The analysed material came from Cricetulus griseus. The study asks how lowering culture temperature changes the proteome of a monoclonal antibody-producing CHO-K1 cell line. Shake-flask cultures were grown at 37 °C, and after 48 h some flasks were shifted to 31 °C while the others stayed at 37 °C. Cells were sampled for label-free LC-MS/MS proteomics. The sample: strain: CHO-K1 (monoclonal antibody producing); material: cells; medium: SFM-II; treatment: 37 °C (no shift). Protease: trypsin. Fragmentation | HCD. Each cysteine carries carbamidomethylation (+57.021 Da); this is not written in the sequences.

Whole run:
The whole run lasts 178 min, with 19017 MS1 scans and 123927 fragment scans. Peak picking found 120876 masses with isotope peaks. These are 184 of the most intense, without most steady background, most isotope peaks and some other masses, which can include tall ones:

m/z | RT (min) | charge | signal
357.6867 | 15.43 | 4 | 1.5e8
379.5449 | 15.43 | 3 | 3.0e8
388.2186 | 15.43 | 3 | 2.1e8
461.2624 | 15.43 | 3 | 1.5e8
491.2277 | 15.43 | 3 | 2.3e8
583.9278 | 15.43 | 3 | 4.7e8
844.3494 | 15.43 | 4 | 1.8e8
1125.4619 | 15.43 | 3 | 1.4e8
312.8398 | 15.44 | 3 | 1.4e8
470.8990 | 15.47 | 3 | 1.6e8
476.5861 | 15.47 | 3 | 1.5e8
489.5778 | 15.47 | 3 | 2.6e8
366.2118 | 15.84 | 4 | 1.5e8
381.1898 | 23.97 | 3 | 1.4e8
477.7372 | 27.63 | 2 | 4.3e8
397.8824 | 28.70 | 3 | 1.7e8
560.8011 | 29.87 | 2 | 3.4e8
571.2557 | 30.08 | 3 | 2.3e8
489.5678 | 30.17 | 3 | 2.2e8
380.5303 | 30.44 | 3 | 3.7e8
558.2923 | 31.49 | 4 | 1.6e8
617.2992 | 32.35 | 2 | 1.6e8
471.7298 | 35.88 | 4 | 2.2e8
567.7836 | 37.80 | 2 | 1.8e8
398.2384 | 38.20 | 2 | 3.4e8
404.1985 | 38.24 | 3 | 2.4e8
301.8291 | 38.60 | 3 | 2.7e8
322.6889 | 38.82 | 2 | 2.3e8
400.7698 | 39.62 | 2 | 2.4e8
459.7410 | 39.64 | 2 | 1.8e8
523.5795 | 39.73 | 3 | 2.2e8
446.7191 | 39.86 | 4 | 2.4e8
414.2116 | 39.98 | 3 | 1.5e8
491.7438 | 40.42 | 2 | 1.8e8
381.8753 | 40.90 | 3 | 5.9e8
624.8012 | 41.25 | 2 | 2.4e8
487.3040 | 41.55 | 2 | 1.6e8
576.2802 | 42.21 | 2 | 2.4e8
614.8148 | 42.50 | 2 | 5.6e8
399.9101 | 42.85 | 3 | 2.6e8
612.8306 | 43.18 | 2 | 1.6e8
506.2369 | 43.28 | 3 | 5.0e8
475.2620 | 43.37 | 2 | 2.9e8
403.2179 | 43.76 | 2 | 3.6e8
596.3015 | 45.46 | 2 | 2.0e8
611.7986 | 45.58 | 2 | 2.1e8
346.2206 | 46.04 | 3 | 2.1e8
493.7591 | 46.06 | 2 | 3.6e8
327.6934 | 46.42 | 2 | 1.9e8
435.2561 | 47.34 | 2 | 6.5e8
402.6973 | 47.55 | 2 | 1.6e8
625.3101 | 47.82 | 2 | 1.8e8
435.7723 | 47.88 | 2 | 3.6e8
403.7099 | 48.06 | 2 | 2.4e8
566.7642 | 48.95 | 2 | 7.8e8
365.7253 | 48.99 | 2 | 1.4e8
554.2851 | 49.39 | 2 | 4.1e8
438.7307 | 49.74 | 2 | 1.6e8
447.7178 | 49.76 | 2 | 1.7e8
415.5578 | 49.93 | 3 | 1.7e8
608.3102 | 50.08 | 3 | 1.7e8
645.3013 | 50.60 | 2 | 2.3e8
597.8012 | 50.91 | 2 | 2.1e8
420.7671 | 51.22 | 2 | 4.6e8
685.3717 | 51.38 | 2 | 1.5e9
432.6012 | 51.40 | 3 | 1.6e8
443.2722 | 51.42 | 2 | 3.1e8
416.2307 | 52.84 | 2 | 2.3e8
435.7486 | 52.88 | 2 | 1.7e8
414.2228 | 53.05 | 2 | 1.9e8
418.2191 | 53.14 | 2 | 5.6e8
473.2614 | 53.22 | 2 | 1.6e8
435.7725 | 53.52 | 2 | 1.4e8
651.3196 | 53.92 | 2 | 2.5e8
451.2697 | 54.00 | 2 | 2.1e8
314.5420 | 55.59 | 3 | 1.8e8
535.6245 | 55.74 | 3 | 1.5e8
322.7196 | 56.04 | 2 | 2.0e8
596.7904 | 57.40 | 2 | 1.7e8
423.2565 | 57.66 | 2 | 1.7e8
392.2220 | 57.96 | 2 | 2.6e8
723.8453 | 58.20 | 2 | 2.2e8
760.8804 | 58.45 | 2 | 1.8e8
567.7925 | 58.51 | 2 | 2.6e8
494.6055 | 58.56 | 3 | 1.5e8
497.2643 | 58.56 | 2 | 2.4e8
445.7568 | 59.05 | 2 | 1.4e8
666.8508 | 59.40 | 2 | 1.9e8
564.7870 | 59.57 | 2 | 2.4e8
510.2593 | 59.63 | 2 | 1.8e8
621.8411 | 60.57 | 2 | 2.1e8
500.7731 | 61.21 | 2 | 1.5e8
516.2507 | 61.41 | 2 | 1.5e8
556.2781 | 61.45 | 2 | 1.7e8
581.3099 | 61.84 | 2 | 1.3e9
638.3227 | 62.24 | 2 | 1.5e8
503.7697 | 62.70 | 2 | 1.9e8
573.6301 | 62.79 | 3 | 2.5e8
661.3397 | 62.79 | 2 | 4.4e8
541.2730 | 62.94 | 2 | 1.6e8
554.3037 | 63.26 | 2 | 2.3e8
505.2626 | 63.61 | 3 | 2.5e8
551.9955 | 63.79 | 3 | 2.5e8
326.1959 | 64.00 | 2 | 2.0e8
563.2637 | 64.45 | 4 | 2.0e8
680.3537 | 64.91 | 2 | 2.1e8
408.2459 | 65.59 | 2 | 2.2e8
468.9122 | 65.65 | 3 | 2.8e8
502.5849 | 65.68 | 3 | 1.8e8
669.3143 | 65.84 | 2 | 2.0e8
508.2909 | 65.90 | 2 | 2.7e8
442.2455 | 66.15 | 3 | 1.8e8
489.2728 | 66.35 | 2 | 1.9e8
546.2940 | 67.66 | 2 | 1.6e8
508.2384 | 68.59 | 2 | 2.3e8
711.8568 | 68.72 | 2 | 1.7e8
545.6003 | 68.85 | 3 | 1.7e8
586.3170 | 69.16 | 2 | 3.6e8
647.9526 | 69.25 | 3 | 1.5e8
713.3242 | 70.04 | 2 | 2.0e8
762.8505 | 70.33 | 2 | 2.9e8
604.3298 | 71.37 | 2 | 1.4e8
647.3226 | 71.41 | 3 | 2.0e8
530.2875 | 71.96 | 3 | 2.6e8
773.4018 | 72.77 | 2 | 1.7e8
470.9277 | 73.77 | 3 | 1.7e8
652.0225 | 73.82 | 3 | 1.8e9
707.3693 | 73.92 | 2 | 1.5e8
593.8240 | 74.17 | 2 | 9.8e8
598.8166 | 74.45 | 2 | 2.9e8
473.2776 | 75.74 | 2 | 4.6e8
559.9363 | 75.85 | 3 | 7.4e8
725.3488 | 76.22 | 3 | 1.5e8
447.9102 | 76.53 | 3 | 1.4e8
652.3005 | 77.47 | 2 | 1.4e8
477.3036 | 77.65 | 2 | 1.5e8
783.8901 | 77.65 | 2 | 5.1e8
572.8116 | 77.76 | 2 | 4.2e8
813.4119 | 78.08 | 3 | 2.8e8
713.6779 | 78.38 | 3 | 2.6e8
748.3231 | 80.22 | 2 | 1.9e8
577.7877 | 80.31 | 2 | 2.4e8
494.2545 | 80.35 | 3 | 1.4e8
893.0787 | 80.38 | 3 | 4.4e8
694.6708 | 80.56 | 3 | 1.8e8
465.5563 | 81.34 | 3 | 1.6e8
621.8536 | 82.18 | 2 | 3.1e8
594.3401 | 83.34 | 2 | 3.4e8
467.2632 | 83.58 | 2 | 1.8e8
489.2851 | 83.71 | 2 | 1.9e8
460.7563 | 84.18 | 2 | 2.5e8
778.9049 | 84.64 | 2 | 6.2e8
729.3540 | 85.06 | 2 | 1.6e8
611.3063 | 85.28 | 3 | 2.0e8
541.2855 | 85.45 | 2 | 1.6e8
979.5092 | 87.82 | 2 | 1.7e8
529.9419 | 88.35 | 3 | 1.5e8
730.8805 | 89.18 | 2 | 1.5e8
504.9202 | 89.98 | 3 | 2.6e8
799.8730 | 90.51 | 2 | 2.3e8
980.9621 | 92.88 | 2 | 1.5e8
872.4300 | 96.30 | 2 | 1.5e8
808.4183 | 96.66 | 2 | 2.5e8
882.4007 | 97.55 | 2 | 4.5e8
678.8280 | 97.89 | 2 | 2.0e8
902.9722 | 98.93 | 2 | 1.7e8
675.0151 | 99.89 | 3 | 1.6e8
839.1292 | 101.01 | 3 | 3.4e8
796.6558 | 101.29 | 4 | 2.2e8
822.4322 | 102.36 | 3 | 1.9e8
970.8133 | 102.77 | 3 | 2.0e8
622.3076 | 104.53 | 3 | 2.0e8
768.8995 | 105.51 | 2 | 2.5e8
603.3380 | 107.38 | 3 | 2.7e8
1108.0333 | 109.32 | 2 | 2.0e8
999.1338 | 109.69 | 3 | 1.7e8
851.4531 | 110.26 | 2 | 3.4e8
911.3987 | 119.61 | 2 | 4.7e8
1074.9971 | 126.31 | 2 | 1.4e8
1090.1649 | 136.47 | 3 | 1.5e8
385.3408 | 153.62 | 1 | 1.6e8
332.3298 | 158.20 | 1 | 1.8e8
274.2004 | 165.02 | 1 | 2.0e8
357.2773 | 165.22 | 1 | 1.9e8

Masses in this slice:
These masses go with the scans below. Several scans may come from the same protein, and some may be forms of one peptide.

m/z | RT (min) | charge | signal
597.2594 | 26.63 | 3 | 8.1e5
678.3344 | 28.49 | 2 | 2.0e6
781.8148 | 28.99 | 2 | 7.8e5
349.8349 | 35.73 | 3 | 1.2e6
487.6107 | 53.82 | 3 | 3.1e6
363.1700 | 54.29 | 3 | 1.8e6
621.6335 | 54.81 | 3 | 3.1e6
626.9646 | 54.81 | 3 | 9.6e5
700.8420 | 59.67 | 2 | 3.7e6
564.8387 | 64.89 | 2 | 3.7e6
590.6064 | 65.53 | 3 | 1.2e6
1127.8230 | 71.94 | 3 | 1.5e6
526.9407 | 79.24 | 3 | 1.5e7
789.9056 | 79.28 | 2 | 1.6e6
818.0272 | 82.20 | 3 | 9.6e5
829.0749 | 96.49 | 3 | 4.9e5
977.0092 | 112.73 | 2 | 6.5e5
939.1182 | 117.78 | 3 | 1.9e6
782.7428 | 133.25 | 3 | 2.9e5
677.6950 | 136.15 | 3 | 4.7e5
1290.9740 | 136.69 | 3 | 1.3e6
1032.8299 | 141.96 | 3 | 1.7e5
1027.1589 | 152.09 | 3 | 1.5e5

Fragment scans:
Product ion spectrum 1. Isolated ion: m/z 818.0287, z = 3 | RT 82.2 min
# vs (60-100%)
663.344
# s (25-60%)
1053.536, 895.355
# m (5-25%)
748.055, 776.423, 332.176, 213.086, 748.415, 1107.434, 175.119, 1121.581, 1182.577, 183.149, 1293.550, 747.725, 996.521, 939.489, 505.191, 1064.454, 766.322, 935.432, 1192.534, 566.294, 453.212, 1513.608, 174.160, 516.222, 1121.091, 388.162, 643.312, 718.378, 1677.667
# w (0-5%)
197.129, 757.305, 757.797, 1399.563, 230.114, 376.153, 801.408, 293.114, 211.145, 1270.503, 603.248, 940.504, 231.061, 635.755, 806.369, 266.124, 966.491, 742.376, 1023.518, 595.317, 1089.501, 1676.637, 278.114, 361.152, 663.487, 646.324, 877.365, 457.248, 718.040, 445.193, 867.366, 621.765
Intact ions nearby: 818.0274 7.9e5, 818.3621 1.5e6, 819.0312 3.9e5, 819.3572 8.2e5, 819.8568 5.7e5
Labelled peaks: 175.12: y1 +R, 453.21: y3 +YD, 566.29: y4 +L, 663.34: y5 +P, 332.18: y5^2, 776.42: y6 +I, 939.49: y7 +Y, 996.52: y8 +G, 1053.54: y9 +G, 1182.58: y10 +E, 388.16: b3 +SYH, 516.22: b4 +Q, 603.25: b5 +S, 766.32: b6 +Y, 895.36: b7 +E, 1107.43: b9 +PD, 1270.50: b10 +Y, 635.76: b10^2, 1399.56: b11 +E, 1513.61: b13 +GG, 757.31: b13^2, 1676.64: b14 +Y, 646.32: y5-NH3, 867.37: a7, 183.15: internal IP-CO, 211.15: internal IP, 213.09: internal PD, 266.12: internal HQ, 278.11: internal GGY, 293.11: internal YE, 376.15: internal PDY, 505.19: internal YEPD
Proposed sequence: SYHQSYEPDYEGGYIPLYDR
Est. probability: 99%

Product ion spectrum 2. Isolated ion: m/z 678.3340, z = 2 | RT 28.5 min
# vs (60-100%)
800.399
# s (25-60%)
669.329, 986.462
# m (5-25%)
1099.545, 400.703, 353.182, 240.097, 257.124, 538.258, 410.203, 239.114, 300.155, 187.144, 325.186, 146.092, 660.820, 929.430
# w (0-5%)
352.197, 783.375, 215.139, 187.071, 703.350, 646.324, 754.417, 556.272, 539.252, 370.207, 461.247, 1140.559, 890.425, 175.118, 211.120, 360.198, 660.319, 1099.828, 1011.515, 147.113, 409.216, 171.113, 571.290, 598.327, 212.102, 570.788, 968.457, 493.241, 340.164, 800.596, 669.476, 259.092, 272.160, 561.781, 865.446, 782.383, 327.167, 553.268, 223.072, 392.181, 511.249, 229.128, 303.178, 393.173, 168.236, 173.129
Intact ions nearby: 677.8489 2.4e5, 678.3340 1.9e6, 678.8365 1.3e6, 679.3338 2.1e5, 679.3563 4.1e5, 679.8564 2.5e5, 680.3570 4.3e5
Labelled peaks: 175.12: y1 +R, 303.18: y2 +Q, 360.20: y3 +G, 461.25: y4 +T, 646.32: y6 +GQ, 703.35: y7 +G, 800.40: y8 +P, 400.70: y8^2, 986.46: y10 +GE, 1099.55: y11 +L, 257.12: b2 +QQ, 370.21: b3 +L, 556.27: b5 +GE, 571.29: y5-H2O, 782.38: y8-H2O, 783.38: y8-NH3, 968.46: y10-H2O, 239.11: b2-H2O, 240.10: b2-NH3, 352.20: b3-H2O, 353.18: b3-NH3, 409.22: b4-H2O, 410.20: b4-NH3, 538.26: b5-H2O, 229.13: a2, 669.33: prec-H2O^2, 171.11: internal LG, 187.07: internal GE, 212.10: internal PGG, 300.16: internal LGE, 340.16: internal PGGQ
Proposed sequence: QQLGEPGGQTGQR
Est. probability: 99%

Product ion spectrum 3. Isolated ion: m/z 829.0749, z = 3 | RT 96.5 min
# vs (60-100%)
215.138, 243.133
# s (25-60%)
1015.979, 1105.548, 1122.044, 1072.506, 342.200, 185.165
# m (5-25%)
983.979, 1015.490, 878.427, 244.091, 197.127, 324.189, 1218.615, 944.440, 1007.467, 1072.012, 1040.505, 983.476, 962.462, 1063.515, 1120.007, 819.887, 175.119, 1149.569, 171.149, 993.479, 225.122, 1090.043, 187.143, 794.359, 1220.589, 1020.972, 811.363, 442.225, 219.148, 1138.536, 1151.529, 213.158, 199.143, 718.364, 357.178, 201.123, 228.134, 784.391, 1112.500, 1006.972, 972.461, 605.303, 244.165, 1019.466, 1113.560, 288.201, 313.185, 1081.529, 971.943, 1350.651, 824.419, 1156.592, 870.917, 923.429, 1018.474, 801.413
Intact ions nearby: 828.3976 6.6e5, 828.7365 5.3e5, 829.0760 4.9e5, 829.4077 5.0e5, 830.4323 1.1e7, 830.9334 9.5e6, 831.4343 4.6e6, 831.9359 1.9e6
Labelled peaks: 605.30: y5, 993.48: y8 +QM(+15.99)L, 1149.57: y10 +GV, 1220.59: y11 +A, 972.46: y17^2, 1015.98: y18^2 +S, 1072.51: y19^2 +L, 1122.04: y20^2 +V, 243.13: b2 +EI, 342.20: b3 +V, 1020.97: b18^2, 1006.97: y18-H2O^2, 1040.51: y19-CH4SO^2, 1063.52: y19-H2O^2, 1090.04: y20-CH4SO^2, 225.12: b2-H2O, 324.19: b3-H2O, 215.14: a2, 185.17: internal IV-CO, 201.12: internal LS, 213.16: internal IV, 228.13: internal VQ, 357.18: internal EAGV, 1007.47: y18-H2O^2 M+1
Proposed sequence: EIVLSN(+0.98)NDLHEAGVQM(+15.99)LCQGLK
Est. probability: 40%
Alternative assignments: EIVLSNN(+0.98)DLHEAGVQM(+15.99)LCQGLK [40%]
Localization is not certain.

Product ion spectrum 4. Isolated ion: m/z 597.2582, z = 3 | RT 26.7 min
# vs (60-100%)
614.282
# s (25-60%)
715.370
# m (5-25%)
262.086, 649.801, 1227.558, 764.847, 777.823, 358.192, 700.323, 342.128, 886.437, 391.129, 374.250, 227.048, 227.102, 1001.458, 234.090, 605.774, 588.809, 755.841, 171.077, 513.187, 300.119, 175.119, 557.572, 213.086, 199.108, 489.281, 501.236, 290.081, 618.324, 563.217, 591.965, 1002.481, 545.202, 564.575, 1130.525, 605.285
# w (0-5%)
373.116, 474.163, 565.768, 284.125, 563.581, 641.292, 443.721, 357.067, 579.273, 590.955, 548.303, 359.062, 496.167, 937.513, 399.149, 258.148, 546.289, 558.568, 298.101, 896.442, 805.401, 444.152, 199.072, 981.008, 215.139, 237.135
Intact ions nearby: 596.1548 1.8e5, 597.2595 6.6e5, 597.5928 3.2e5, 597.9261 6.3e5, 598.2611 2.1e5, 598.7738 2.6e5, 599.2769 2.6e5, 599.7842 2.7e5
Labelled peaks: 175.12: y1 +R, 374.25: y3 +KA, 489.28: y4 +D, 618.32: y5 +E, 715.37: y6 +P, 358.19: y6^2, 886.44: y8 +GN, 443.72: y8^2, 1001.46: y9 +D, 501.24: y9^2, 1130.53: y10 +E, 1227.56: y11 +P, 614.28: y11^2, 649.80: y12^2 +A, 700.32: y13^2 +T, 764.85: y14^2 +E, 563.58: y15^3 +C, 262.09: b2 +TC, 391.13: b3 +E, 563.22: b5 +TA, 605.29: y11-H2O^2, 605.77: y11-NH3^2, 641.29: y12-NH3^2, 755.84: y14-H2O^2, 373.12: b3-H2O, 474.16: b4-H2O, 545.20: b5-H2O, 234.09: a2, 199.11: internal PE-CO, 227.10: internal PE, 290.08: internal CE, 342.13: internal PED, 399.15: internal PEDG
Proposed sequence: TCETAPEDGNPEDKAR
Est. probability: 99%

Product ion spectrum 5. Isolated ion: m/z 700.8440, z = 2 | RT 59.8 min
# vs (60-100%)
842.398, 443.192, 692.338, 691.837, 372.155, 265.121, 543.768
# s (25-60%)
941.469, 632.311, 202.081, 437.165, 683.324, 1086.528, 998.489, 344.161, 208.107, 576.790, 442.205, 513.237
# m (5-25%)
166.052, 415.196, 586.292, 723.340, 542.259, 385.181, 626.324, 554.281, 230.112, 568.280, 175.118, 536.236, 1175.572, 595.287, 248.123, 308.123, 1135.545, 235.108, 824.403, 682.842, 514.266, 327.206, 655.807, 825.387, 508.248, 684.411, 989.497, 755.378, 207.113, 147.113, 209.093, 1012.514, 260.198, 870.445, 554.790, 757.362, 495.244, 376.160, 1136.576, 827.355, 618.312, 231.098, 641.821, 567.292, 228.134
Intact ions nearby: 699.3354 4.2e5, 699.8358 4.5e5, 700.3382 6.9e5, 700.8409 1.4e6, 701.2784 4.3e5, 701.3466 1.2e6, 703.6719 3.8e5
Labelled peaks: 248.12: y2 +QT, 385.18: y3 +H, 442.21: y4 +G, 513.24: y5 +A, 626.32: y6 +L, 755.38: y7 +E, 842.40: y8 +S, 941.47: y9 +V, 1012.51: y10 +A, 1175.57: y11 +Y, 230.11: y2-H2O, 231.10: y2-NH3, 824.40: y8-H2O, 825.39: y8-NH3, 208.11: b2-H2O, 209.09: b2-NH3, 372.16: b3-NH3, 443.19: b4-NH3, 542.26: b5-NH3, 757.36: b7-H2O, 870.45: b8-H2O, 998.49: b10-H2O, 1135.55: b11-H2O, 568.28: b11-H2O^2, 632.31: b12-H2O^2, 691.84: prec-H2O^2, 692.34: prec-NH3^2, 207.11: internal YA-CO, 235.11: internal YA
Proposed sequence: QPYAVSELAGHQT
Est. probability: 99%

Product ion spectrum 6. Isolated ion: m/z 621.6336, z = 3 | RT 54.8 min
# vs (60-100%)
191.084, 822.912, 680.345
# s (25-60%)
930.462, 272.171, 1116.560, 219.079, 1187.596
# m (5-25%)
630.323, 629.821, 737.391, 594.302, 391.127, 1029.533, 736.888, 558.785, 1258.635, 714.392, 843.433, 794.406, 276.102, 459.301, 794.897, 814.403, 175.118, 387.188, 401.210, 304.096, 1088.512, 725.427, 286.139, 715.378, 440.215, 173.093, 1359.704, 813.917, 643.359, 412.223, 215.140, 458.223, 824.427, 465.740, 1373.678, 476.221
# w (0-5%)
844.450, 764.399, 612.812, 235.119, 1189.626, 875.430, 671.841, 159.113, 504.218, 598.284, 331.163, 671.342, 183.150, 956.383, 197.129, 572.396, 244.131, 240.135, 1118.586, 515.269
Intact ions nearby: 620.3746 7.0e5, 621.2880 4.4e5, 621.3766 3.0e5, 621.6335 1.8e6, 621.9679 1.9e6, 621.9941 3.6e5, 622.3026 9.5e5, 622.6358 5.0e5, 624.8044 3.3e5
Labelled peaks: 175.12: y1 +R, 272.17: y2 +P, 401.21: y3 +E, 643.36: y5 +NK, 714.39: y6 +A, 843.43: y7 +E, 930.46: y8 +S, 465.74: y8^2, 1029.53: y9 +V, 515.27: y9^2, 1116.56: y10 +S, 558.79: y10^2, 1187.60: y11 +A, 594.30: y11^2, 1258.64: y12 +A, 629.82: y12^2, 680.35: y13^2 +T, 736.89: y14^2 +I, 794.41: y15^2 +D, 822.91: y16^2 +G, 219.08: b2 +SM, 276.10: b3 +G, 391.13: b4 +D, 504.22: b5 +I, 671.34: y13-H2O^2, 671.84: y13-NH3^2, 813.92: y16-H2O^2, 814.40: y16-NH3^2, 191.08: a2, 173.09: internal TA, 197.13: internal IT-H2O, 215.14: internal IT, 244.13: internal TAA, 286.14: internal GDI, 304.10: internal MGD, 331.16: internal TAAS, 387.19: internal GDIT, 630.32: y12^2 M+1, 737.39: y14^2 M+1
Proposed sequence: SMGDITAASVSEANKEPR
Est. probability: 99%

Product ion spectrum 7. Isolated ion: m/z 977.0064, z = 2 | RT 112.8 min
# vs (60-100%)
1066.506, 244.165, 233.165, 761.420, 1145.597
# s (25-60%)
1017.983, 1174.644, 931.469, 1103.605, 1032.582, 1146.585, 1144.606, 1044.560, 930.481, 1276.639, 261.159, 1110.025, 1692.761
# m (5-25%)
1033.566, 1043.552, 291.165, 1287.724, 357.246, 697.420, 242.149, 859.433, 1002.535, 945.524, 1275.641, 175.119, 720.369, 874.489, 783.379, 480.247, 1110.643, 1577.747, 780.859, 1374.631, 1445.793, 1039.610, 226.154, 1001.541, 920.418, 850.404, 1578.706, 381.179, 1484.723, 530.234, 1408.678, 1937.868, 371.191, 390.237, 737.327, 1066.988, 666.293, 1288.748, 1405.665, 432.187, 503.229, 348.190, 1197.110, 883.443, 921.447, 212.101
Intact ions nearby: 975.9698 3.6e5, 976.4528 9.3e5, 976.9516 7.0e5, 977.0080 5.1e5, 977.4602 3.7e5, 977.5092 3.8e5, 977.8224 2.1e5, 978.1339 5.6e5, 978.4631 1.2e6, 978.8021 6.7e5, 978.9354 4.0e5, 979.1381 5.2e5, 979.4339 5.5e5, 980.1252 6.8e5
Labelled peaks: 381.18: y3 +M(+15.99)SK, 480.25: y4 +V, 761.42: y7 +PAL, 874.49: y8 +L, 1032.58: y10 +SA, 1103.61: y11 +A, 1174.64: y12 +A, 1287.72: y13 +L, 1445.79: y15 +SA, 348.19: b3 +YAI, 666.29: b6 +CSA, 850.40: b8 +LA, 921.45: b9 +A, 697.42: y7-CH4SO, 1039.61: y11-CH4SO, 1110.64: y12-CH4SO, 432.19: internal AICS
Proposed sequence: YAICSALAASALPALVM(+15.99)SK
Est. probability: 99%
Looks chimeric with: FLDGDEMTLADCNLLPK, 2+, precursor 976.45. Ions: 244.17: y2, 261.16: b2, 357.25: y3, 859.43: y7, 1043.55: y9, 1275.64: y11

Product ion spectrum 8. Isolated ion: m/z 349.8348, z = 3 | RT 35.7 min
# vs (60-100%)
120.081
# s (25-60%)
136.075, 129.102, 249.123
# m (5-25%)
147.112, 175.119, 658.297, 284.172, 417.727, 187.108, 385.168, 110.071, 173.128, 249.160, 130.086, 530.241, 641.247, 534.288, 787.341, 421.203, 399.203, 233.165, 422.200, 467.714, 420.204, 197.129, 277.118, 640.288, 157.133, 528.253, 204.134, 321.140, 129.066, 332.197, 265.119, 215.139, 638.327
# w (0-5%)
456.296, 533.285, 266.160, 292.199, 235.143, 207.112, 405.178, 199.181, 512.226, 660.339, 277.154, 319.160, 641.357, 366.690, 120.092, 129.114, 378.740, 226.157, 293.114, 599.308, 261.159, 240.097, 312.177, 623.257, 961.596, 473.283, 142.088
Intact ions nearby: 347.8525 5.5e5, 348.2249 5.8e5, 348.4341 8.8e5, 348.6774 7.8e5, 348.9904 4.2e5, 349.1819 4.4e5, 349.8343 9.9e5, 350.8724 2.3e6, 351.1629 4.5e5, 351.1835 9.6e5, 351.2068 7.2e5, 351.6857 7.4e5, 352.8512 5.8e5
Labelled peaks: 147.11: y1 +K, 284.17: y2 +H, 399.20: y3 +D, 530.24: y4 +M, 658.30: y5 +Q, 787.34: y6 +E, 467.71: y7^2 +F, 261.16: b2 +IF, 129.10: y1-H2O, 130.09: y1-NH3, 266.16: y2-H2O, 512.23: y4-H2O, 640.29: y5-H2O, 321.14: y5-NH3^2, 385.17: y6-H2O^2, 233.17: a2, 249.12: internal FE-CO, 277.12: internal FE, 405.18: internal FEQ, 110.07: immonium H, 120.08: immonium F
Proposed sequence: IFEQMDHK
Est. probability: 99%

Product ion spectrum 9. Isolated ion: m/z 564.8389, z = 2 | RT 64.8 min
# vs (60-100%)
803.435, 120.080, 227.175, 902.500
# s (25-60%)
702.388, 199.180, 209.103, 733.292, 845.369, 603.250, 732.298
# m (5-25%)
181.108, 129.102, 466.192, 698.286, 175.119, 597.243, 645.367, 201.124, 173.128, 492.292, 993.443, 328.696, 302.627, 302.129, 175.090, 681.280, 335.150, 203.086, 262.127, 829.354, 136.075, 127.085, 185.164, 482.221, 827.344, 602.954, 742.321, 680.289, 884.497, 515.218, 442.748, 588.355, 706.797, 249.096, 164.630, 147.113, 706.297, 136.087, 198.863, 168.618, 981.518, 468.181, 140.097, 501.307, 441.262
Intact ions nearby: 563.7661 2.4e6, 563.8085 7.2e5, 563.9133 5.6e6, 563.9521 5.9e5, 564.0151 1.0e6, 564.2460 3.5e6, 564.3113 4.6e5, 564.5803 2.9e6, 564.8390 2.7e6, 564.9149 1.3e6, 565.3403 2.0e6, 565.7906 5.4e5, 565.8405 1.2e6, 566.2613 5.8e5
Labelled peaks: 175.12: y1 +R, 645.37: y7, 702.39: y8 +G, 803.44: y9 +T, 902.50: y10 +V, 227.18: b2 +IL, 884.50: y10-H2O, 442.75: y10-H2O^2, 199.18: a2
Proposed sequence: ILVTGGSGLVGR
Est. probability: 99%

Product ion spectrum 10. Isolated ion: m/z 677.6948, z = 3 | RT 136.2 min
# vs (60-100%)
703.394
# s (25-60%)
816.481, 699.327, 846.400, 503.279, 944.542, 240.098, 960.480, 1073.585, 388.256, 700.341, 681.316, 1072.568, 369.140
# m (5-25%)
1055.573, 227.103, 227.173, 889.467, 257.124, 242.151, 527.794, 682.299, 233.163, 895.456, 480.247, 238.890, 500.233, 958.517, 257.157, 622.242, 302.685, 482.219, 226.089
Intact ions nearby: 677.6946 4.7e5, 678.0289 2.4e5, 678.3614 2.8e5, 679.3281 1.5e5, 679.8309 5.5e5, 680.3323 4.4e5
Labelled peaks: 388.26: y3 +LQK, 503.28: y4 +D, 703.39: y6 +SI, 816.48: y7 +L, 944.54: y8 +Q, 500.23: b4, 699.33: b6 +QA, 846.40: b7 +F, 1055.57: y9-NH3, 527.79: y9-H2O^2, 240.10: b2-H2O, 369.14: b3-H2O, 482.22: b4-H2O, 681.32: b6-H2O, 682.30: b6-NH3, 242.15: internal LQ, 257.12: internal QQ
Proposed sequence: EQELQAFIQQLSIDLQK
Est. probability: 99%

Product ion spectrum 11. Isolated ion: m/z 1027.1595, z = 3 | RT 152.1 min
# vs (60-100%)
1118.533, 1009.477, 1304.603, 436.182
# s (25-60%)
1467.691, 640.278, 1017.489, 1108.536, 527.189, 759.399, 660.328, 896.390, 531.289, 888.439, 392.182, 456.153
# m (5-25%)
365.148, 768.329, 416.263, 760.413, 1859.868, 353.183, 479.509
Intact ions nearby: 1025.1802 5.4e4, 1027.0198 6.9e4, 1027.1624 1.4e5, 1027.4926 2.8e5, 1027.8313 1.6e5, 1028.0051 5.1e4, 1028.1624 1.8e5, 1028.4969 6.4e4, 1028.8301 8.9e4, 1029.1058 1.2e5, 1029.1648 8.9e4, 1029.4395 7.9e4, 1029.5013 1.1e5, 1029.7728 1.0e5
Labelled peaks: 416.26: y3 +QLR, 531.29: y4 +D, 660.33: y5 +E, 759.40: y6 +V, 888.44: y7 +E, 1017.49: y8 +E, 1118.53: y9 +T, 1304.60: y10 +W, 1467.69: y11 +Y, 456.15: b4, 527.19: b5 +A, 640.28: b6 +L, 768.33: b7 +Q, 896.39: b8 +Q, 1009.48: b9 +L, 1108.54: b10 +V, 392.18: internal LYD
Proposed sequence: (-17.03)-QPSCALQQLVLYDIYWTEEVEDQLR
Est. probability: 99%

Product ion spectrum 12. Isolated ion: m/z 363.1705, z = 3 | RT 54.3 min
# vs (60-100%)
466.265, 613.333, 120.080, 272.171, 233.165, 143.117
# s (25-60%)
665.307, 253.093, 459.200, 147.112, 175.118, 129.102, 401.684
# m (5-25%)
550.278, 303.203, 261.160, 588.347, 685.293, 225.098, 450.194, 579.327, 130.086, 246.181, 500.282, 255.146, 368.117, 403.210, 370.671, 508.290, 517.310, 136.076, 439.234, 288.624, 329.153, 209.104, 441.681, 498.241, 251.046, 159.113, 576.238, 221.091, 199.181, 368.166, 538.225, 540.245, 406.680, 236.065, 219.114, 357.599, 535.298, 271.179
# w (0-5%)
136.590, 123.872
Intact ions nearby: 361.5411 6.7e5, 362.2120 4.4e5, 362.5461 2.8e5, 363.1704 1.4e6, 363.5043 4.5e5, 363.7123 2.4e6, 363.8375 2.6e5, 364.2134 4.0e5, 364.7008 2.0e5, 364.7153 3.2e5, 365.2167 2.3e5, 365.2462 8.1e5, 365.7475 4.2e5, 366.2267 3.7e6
Labelled peaks: 175.12: y1 +R, 272.17: y2 +P, 136.59: y2^2, 403.21: y3 +M, 550.28: y4 +F, 665.31: y5 +D, 401.68: y6^2 +H, 459.20: y7^2 +D, 538.23: b5, 685.29: b6 +F, 255.15: y2-NH3, 450.19: y7-H2O^2, 143.12: a2, 368.12: internal DHD, 120.08: immonium F
Proposed sequence: GLDHDFMPR
Est. probability: 99%

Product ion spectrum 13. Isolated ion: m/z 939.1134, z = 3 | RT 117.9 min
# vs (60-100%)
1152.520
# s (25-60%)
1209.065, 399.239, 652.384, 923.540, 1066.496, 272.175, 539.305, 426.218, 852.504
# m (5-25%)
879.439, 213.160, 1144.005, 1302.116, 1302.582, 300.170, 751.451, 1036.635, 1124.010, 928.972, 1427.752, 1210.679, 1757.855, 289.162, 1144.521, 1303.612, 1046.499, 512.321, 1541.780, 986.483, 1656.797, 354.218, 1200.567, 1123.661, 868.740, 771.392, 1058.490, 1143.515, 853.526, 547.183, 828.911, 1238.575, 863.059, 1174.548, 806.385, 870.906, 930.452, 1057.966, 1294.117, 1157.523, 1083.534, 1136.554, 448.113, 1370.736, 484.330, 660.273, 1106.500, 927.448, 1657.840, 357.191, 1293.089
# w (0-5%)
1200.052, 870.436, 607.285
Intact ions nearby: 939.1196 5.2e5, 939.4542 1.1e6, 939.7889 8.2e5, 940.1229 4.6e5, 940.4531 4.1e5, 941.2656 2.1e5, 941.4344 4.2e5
Labelled peaks: 289.16: y2 +NR, 426.22: y3 +H, 539.31: y4 +L, 652.38: y5 +L, 751.45: y6 +V, 852.50: y7 +T, 923.54: y8 +A, 1036.64: y9 +L, 1123.66: y10 +S, 1210.68: y11 +S, 1370.74: y12 +C, 1427.75: y13 +G, 1541.78: y14 +N, 771.39: y14^2, 1656.80: y15 +D, 828.91: y15^2, 1757.86: y16 +T, 879.44: y16^2, 928.97: y17^2 +V, 986.48: y18^2 +D, 1066.50: y19^2 +C, 1124.01: y20^2 +D, 1152.52: y21^2 +G, 1209.07: y22^2 +L, 1302.12: y23^2 +W, 213.16: b2 +VL, 399.24: b3 +W, 512.32: b4 +L, 1058.49: b9, 870.44: y16-H2O^2, 870.91: y16-NH3^2, 1057.97: y19-NH3^2, 1143.52: y21-H2O^2, 1144.01: y21-NH3^2, 1200.05: y22-H2O^2, 1200.57: y22-NH3^2, 1293.09: y23-H2O^2, 484.33: a4, 272.18: internal LW-CO, 300.17: internal LW, 357.19: internal WLG, 448.11: internal GDCD
Proposed sequence: VLWLGDCDVTDNGCSSLATVLLHNR
Est. probability: 90%

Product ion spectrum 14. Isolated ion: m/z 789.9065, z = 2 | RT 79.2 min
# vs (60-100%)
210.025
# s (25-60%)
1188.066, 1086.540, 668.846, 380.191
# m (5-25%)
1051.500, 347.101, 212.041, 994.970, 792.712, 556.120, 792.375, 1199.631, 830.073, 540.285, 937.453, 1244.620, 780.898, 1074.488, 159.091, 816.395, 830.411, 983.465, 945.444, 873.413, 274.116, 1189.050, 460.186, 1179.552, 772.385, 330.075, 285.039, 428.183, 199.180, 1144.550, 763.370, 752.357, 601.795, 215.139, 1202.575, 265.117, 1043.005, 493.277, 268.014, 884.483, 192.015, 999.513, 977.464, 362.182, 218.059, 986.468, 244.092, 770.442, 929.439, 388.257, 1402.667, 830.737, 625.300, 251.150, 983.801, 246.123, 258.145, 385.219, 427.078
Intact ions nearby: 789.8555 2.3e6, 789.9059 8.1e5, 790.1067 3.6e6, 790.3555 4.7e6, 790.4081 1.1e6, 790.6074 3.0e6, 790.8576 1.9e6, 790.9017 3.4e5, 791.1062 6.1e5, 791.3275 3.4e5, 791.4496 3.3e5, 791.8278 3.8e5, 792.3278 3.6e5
Labelled peaks: 388.26: y4, 770.44: y8, 884.48: y9 +N, 999.51: y10 +D, 1086.54: y11 +S, 1199.63: y12 +L, 668.85: y13^2 +H, 380.19: b3 +ELH, 493.28: b4 +L, 362.18: b3-H2O, 215.14: a2, 780.90: prec-H2O^2
Proposed sequence: ELHLSDNPLGDAGLK
Est. probability: 99%

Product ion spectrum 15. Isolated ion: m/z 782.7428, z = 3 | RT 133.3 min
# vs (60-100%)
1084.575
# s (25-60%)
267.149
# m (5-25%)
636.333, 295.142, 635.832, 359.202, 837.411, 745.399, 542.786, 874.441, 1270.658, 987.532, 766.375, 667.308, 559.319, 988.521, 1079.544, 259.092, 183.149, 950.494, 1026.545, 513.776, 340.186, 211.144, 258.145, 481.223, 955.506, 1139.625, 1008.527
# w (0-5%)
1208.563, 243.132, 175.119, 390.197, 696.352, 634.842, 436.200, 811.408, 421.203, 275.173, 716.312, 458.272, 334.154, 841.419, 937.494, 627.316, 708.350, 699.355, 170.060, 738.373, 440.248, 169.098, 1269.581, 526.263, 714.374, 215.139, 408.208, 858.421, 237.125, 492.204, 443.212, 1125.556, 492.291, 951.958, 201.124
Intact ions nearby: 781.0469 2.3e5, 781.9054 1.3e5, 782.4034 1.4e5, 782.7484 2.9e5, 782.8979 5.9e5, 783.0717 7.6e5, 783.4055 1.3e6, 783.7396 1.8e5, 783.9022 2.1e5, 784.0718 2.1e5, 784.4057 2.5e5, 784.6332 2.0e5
Labelled peaks: 175.12: y1 +R, 559.32: y5, 745.40: y6 +W, 874.44: y7 +E, 243.13: b2 +IE, 340.19: b3 +P, 215.14: a2
Proposed sequence: IEPKNPPPPINFQEWDGLVR
Est. probability: 85%

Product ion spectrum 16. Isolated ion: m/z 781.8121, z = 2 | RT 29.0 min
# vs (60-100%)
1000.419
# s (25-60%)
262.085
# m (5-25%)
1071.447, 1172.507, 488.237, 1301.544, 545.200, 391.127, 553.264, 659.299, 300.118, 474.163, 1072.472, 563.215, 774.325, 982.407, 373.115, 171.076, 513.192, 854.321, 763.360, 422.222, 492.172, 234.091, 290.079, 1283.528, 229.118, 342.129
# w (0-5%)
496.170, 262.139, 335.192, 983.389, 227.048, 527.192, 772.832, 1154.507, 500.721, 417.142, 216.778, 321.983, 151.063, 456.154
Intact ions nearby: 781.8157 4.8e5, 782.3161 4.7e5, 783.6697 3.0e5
Against scan 4, the neutral mass is about 227.14 Da lighter. Shared peaks include scan 4's b2, b3 and b5. Shifted by that mass: scan 4's y4 to 262.14 (y2 here), y6 to 488.24 (y4 here), y8 to 659.30 (y6 here), y9 to 774.33 (y7 here), y11 to 1000.42 (y9 here).
Labelled peaks: 262.14: y2 +DK, 488.24: y4 +PE, 659.30: y6 +GN, 774.33: y7 +D, 1000.42: y9 +PE, 500.72: y9^2, 1071.45: y10 +A, 1172.51: y11 +T, 1301.54: y12 +E, 262.09: b2 +TC, 391.13: b3 +E, 492.17: b4 +T, 563.22: b5 +A, 982.41: y9-H2O, 983.39: y9-NH3, 1154.51: y11-H2O, 1283.53: y12-H2O, 373.12: b3-H2O, 474.16: b4-H2O, 545.20: b5-H2O, 234.09: a2, 290.08: internal CE, 342.13: internal PED, 513.19: internal PEDGN
Proposed sequence: TCETAPEDGNPEDK
Est. probability: 99%

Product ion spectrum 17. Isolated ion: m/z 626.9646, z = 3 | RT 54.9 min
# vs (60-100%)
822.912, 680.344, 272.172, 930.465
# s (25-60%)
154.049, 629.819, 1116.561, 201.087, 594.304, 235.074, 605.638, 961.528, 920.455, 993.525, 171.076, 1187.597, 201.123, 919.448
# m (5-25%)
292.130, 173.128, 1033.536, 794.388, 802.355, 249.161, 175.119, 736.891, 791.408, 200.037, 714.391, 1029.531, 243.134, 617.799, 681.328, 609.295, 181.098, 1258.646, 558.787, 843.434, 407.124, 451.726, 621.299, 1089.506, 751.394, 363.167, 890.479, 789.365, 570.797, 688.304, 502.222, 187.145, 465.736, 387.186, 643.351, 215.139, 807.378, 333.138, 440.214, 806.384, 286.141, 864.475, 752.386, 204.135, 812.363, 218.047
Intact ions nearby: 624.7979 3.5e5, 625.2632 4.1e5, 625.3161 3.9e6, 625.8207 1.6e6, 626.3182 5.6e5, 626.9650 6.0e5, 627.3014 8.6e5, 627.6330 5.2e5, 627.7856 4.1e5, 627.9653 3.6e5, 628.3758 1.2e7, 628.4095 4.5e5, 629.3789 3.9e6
Compared with scan 6, this peptide measures about 15.99 Da heavier. Recurring here: scan 6's y10^2, y11, y11^2, y12, y12^2, y13^2, y14^2 and y16^2. Moved by the same mass: that scan's b2 to 235.07, b4 to 407.12.
Labelled peaks: 175.12: y1 +R, 272.17: y2 +P, 643.35: y5 +NKE, 714.39: y6 +A, 843.43: y7 +E, 930.47: y8 +S, 465.74: y8^2, 1029.53: y9 +V, 1116.56: y10 +S, 558.79: y10^2, 1187.60: y11 +A, 594.30: y11^2, 1258.65: y12 +A, 629.82: y12^2, 680.34: y13^2 +T, 736.89: y14^2 +I, 822.91: y16^2 +GD, 235.07: b2 +SM(+15.99), 407.12: b4 +GD, 171.08: b2-CH4SO, 605.64: prec-CH4SO^3, 621.30: prec-NH3^3, 187.15: internal IT-CO, 201.09: internal EA, 215.14: internal IT, 286.14: internal GDI, 387.19: internal GDIT
Proposed sequence: SM(+15.99)GDITAASVSEANKEPR
Est. probability: 99%

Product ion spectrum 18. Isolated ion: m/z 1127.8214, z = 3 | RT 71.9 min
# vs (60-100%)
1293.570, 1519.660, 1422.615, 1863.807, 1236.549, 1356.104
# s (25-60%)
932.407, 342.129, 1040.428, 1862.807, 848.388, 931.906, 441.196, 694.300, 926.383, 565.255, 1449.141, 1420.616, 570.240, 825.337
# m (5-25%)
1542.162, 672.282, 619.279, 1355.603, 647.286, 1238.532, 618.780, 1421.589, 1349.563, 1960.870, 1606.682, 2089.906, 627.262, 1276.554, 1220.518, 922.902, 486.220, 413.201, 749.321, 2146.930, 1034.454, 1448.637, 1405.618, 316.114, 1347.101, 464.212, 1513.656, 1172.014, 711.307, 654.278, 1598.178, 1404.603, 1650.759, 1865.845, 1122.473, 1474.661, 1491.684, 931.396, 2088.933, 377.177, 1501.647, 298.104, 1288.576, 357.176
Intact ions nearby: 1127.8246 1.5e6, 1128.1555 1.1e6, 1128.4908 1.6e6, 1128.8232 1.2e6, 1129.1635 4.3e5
Labelled peaks: 377.18: y3 +SDR, 464.21: y4 +S, 565.26: y5 +T, 694.30: y6 +E, 825.34: y7 +M, 926.38: y8 +T, 1040.43: y9 +N, 1236.55: y11 +PV, 618.78: y11^2, 1293.57: y12 +G, 647.29: y12^2, 1422.62: y13 +E, 1862.81: y17, 931.91: y17^2, 1355.60: y25^2, 1448.64: y27^2 +GE, 357.18: b4, 486.22: b5 +E, 672.28: b7 +GE, 1420.62: b14, 1519.66: b15 +V, 2088.93: b20, 1122.47: y10-NH3, 1276.55: y12-NH3, 1404.60: y13-H2O, 922.90: y17-H2O^2, 1347.10: y25-NH3^2, 654.28: b7-H2O, 1501.65: b15-H2O, 298.10: internal EGE-H2O, 316.11: internal EGE, 342.13: internal PDE, 441.20: internal EVPD, 570.24: internal PDEVE, 627.26: internal PDEVEG, 619.28: y11^2 M+1, 932.41: y17^2 M+1, 1405.62: y13-H2O M+1, 1449.14: y27^2 M+1, 1863.81: y17 M+1
Proposed sequence: AVEGEGEPAAEHNEVPDEVEGPVNTMETSSDR
Est. probability: 99%

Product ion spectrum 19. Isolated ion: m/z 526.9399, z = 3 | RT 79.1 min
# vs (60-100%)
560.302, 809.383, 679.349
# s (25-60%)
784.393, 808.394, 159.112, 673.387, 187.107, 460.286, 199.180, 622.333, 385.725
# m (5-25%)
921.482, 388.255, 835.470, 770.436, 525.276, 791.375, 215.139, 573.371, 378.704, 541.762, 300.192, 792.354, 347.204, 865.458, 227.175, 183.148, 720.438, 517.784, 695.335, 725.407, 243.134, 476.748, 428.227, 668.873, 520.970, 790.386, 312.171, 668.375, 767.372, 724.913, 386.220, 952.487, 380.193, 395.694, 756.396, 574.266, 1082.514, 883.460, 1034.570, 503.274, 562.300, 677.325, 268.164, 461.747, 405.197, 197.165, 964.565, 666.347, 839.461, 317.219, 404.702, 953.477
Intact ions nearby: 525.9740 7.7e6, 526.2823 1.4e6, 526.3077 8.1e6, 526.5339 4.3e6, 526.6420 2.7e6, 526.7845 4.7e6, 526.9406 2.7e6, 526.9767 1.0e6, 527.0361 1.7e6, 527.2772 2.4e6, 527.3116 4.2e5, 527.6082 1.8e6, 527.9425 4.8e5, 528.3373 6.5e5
Same neutral mass as scan 14, at another charge and at about the same time. The peaks in common include that scan's b3, y4 and y8.
Labelled peaks: 317.22: y3 +GLK, 159.11: y3^2, 388.26: y4 +A, 503.27: y5 +D, 560.30: y6 +G, 673.39: y7 +L, 770.44: y8 +P, 385.73: y8^2, 243.13: b2 +EL, 380.19: b3 +H, 695.34: b6 +LSD, 809.38: b7 +N, 405.20: b7^2, 300.19: y3-NH3, 562.30: b5-H2O, 677.33: b6-H2O, 791.38: b7-H2O, 792.35: b7-NH3, 215.14: a2, 268.16: internal PLG
Proposed sequence: ELHLSDNPLGDAGLK
Est. probability: 99%
Looks chimeric with: KIEEIKDFLLTAR, 3+, precursor 525.97. Ions: 347.20: y3, 460.29: y4, 573.37: y5, 720.44: y6, 835.47: y7

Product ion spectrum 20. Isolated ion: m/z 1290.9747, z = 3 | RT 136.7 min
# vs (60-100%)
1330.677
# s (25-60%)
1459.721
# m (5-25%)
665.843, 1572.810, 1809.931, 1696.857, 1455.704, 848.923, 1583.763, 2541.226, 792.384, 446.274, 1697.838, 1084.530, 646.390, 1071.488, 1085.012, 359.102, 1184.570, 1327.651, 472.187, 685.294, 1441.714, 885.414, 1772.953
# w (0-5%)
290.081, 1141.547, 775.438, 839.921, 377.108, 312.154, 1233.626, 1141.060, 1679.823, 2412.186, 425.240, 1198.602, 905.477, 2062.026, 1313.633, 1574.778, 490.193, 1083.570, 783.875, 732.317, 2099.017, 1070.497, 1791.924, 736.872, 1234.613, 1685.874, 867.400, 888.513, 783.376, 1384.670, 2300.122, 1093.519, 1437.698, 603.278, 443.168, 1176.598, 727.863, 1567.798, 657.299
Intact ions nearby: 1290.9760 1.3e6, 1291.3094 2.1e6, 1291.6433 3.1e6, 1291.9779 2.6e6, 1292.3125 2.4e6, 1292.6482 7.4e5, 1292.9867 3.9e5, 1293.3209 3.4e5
Labelled peaks: 446.27: y3 +WIK, 646.39: y5 +SL, 775.44: y6 +E, 888.51: y7 +L, 1176.60: y9 +CQ, 1233.63: y10 +G, 1330.68: y11 +P, 665.84: y11^2, 1459.72: y12 +E, 1572.81: y13 +L, 1685.87: y14 +L, 1772.95: y15 +S, 2062.03: y17 +CE, 1083.57: b10, 1198.60: b11 +D, 1327.65: b12 +E, 1384.67: b13 +G, 1455.70: b14 +A, 1583.76: b15 +Q, 792.38: b15^2, 1696.86: b16 +L, 848.92: b16^2, 1809.93: b17 +L, 905.48: b17^2, 2099.02: b19 +CE, 1093.52: b20^2 +S, 2412.19: b22 +LL, 2541.23: b23 +E, 1313.63: y11-NH3, 1441.71: y12-H2O, 312.15: b3-H2O, 425.24: b4-H2O, 1437.70: b14-H2O, 783.38: b15-H2O^2, 783.88: b15-NH3^2, 1679.82: b16-NH3, 839.92: b16-H2O^2, 1791.92: b17-H2O, 1084.53: b20-H2O^2, 1085.01: b20-NH3^2, 1141.06: b21-H2O^2, 1141.55: b21-NH3^2, 290.08: internal CE, 359.10: internal CES-H2O, 377.11: internal CES, 443.17: internal PGCQ, 490.19: internal LCES, 685.29: internal PGCQLE
Proposed sequence: ELSLAGNELRDEGAQLLCESLLEPGCQLESLWIK
Est. probability: 99%

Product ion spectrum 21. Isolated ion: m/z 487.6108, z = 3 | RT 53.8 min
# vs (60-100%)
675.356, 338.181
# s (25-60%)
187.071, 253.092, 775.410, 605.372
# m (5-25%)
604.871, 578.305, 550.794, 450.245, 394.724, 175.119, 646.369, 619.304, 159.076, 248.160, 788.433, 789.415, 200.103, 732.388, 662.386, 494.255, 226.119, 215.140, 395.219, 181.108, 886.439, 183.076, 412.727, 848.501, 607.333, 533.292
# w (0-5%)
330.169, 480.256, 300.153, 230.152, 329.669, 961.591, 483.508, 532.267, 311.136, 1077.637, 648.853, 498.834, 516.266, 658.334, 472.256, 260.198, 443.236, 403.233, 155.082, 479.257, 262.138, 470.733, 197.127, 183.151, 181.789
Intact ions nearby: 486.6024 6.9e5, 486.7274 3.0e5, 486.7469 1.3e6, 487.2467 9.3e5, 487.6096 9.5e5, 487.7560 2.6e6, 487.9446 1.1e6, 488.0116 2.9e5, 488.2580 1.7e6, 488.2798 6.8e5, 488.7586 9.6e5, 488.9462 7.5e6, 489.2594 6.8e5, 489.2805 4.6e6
Labelled peaks: 248.16: y2 +TK, 498.83: y9^2, 604.87: y11^2 +PD, 662.39: y12^2 +D, 253.09: b2 +HD, 311.14: b5^2 +PDR, 494.26: b9^2, 550.79: b10^2 +L, 607.33: b11^2 +L, 230.15: y2-H2O, 648.85: b12-H2O^2, 605.37: y11^2 M+1
Proposed sequence: HDPDRPIGVLLTK
Est. probability: 99%

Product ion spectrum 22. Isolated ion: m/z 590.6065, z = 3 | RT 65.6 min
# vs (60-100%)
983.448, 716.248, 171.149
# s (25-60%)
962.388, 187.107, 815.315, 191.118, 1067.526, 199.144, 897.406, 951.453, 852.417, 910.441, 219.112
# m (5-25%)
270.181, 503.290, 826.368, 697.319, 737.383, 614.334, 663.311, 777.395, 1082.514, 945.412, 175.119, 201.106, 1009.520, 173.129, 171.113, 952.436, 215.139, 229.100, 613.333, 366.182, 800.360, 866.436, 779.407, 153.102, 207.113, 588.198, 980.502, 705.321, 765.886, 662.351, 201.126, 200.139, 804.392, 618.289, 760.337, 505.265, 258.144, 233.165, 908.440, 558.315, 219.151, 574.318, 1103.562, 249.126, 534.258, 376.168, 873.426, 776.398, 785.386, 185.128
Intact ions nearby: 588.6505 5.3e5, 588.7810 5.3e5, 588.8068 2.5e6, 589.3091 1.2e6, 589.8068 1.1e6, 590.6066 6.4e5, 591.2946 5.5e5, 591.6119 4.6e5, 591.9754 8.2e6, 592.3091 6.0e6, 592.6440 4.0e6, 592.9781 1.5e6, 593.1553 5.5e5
Labelled peaks: 663.31: y5, 826.37: y6 +Y, 897.41: y7 +A, 1067.53: y9 +GL, 534.26: y9^2, 800.36: y14^2, 171.11: b2 +LG, 258.14: b3 +S, 760.34: b8, 873.43: b9 +L, 153.10: b2-H2O
Proposed sequence: LGSDVACGLAYTDYHK
Est. probability: 90%
Looks chimeric with: VVMDYANLEK, 2+, precursor 591.29. Ions: 199.14: b2, 574.32: y5, 737.38: y6, 983.45: y8, 1082.51: y9

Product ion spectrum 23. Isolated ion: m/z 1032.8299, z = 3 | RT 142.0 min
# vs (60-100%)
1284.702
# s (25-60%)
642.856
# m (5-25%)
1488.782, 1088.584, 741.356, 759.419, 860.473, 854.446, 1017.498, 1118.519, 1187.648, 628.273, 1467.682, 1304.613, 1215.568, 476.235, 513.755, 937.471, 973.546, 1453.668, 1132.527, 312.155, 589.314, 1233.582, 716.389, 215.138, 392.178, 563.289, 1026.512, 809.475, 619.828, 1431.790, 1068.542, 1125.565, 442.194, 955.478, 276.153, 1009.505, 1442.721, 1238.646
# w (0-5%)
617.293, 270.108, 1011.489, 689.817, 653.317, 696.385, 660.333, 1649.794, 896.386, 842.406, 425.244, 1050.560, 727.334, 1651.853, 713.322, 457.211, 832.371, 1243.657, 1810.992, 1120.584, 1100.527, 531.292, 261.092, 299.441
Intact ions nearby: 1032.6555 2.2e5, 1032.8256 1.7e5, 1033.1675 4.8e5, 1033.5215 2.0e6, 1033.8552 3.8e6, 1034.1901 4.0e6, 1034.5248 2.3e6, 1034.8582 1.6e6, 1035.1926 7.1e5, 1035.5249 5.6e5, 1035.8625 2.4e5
Against scan 11, this peptide measures about 17.01 Da heavier. Shared peaks include that scan's y4, y5, y8, y9, y10 and y11. Shifted by that mass: scan 11's b10 to 1125.57.
Labelled peaks: 531.29: y4, 660.33: y5 +E, 1017.50: y8 +EEV, 1118.52: y9 +T, 1304.61: y10 +W, 1467.68: y11 +Y, 1026.51: b9, 1125.57: b10 +V, 1238.65: b11 +L, 1100.53: y9-H2O, 896.39: b8-NH3
Proposed sequence: QPSCALQQLVLYDIYWTEEVEDQLR
Est. probability: 90%
Looks chimeric with: TIPGDTAWLLYDTYGFPVDLTGLIAEEK, 3+, precursor 1033.52. Ions: 215.14: b2, 276.15: y2, 476.24: y4, 842.41: b8, 860.47: y8, 1088.58: y10, 1187.65: y11, 1284.70: y12, 1651.85: y15

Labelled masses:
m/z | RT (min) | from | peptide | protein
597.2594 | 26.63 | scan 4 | TCETAPEDGNPEDKAR | A-kinase anchor protein 8 (A0A061HZM1)
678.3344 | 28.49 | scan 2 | QQLGEPGGQTGQR | Tgoln2
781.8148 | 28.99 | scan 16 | TCETAPEDGNPEDK | A-kinase anchor protein 8 (A0A061HZM1)
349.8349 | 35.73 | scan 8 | IFEQMDHK | Tight junction protein 2 (A0A8C2MZK3)
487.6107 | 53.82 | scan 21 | HDPDRPIGVLLTK | Tight junction protein 2 (A0A8C2MZK3)
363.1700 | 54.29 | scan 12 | GLDHDFMPR | Tight junction protein 2 (A0A8C2MZK3)
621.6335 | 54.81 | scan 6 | SMGDITAASVSEANKEPR | Tight junction protein 2 (A0A8C2MZK3)
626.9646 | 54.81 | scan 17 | SM(+15.99)GDITAASVSEANKEPR | Tight junction protein 2 (A0A8C2MZK3)
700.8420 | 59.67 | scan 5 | QPYAVSELAGHQT | Rpl4
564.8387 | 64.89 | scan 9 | ILVTGGSGLVGR | GFUS
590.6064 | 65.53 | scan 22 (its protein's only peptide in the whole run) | LGSDVACGLAYTDYHK | Ilvbl (rests on one peptide)
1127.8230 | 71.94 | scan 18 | AVEGEGEPAAEHNEVPDEVEGPVNTMETSSDR | A-kinase anchor protein 8 (A0A061HZM1)
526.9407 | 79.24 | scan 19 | ELHLSDNPLGDAGLK | Rnh1
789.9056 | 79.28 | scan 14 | ELHLSDNPLGDAGLK | Rnh1
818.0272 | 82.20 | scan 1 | SYHQSYEPDYEGGYIPLYDR | Tight junction protein 2 (A0A8C2MZK3)
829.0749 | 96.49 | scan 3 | EIVLSN(+0.98)NDLHEAGVQM(+15.99)LCQGLK (only a guess) | Rnh1, if the peptide is right
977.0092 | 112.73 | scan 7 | YAICSALAASALPALVM(+15.99)SK | Rpl4
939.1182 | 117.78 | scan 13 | VLWLGDCDVTDNGCSSLATVLLHNR | Rnh1
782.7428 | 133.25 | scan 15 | IEPKNPPPPINFQEWDGLVR | Dimt1
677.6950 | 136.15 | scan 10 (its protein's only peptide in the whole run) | EQELQAFIQQLSIDLQK | Golga1 (rests on one peptide)
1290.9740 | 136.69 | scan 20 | ELSLAGNELRDEGAQLLCESLLEPGCQLESLWIK | Rnh1
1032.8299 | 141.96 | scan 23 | QPSCALQQLVLYDIYWTEEVEDQLR | Rnh1
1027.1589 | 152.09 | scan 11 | (-17.03)-QPSCALQQLVLYDIYWTEEVEDQLR | Rnh1

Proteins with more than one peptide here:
- Scans 1, 6, 8, 12, 17 and 21: 5 peptides of Tight junction protein 2 (LOC107976993, A0A8C2MZK3). These scans cover residues 221-229, 248-267, 301-313, 462-479 and 1080-1087 of its 1184 residues.
- Scans 4, 16 and 18: 3 peptides of A-kinase anchor protein 8 (H671_5g15142, A0A061HZM1). These scans cover residues 1230-1261 and 1271-1286 of its 1327 residues.
- Scans 5 and 7: 2 peptides of Large ribosomal subunit protein uL4 (Rpl4, A0A9J7FZF7). These scans cover residues 50-62 and 122-140 of its 423 residues.
- Scans 11, 13, 14, 19, 20 and 23: 4 peptides of Ribonuclease inhibitor (Rnh1, A0A061IDQ0). These scans cover residues 150-164, 321-354, 407-431 and 457-481 of its 494 residues. Scan 3 may belong here too.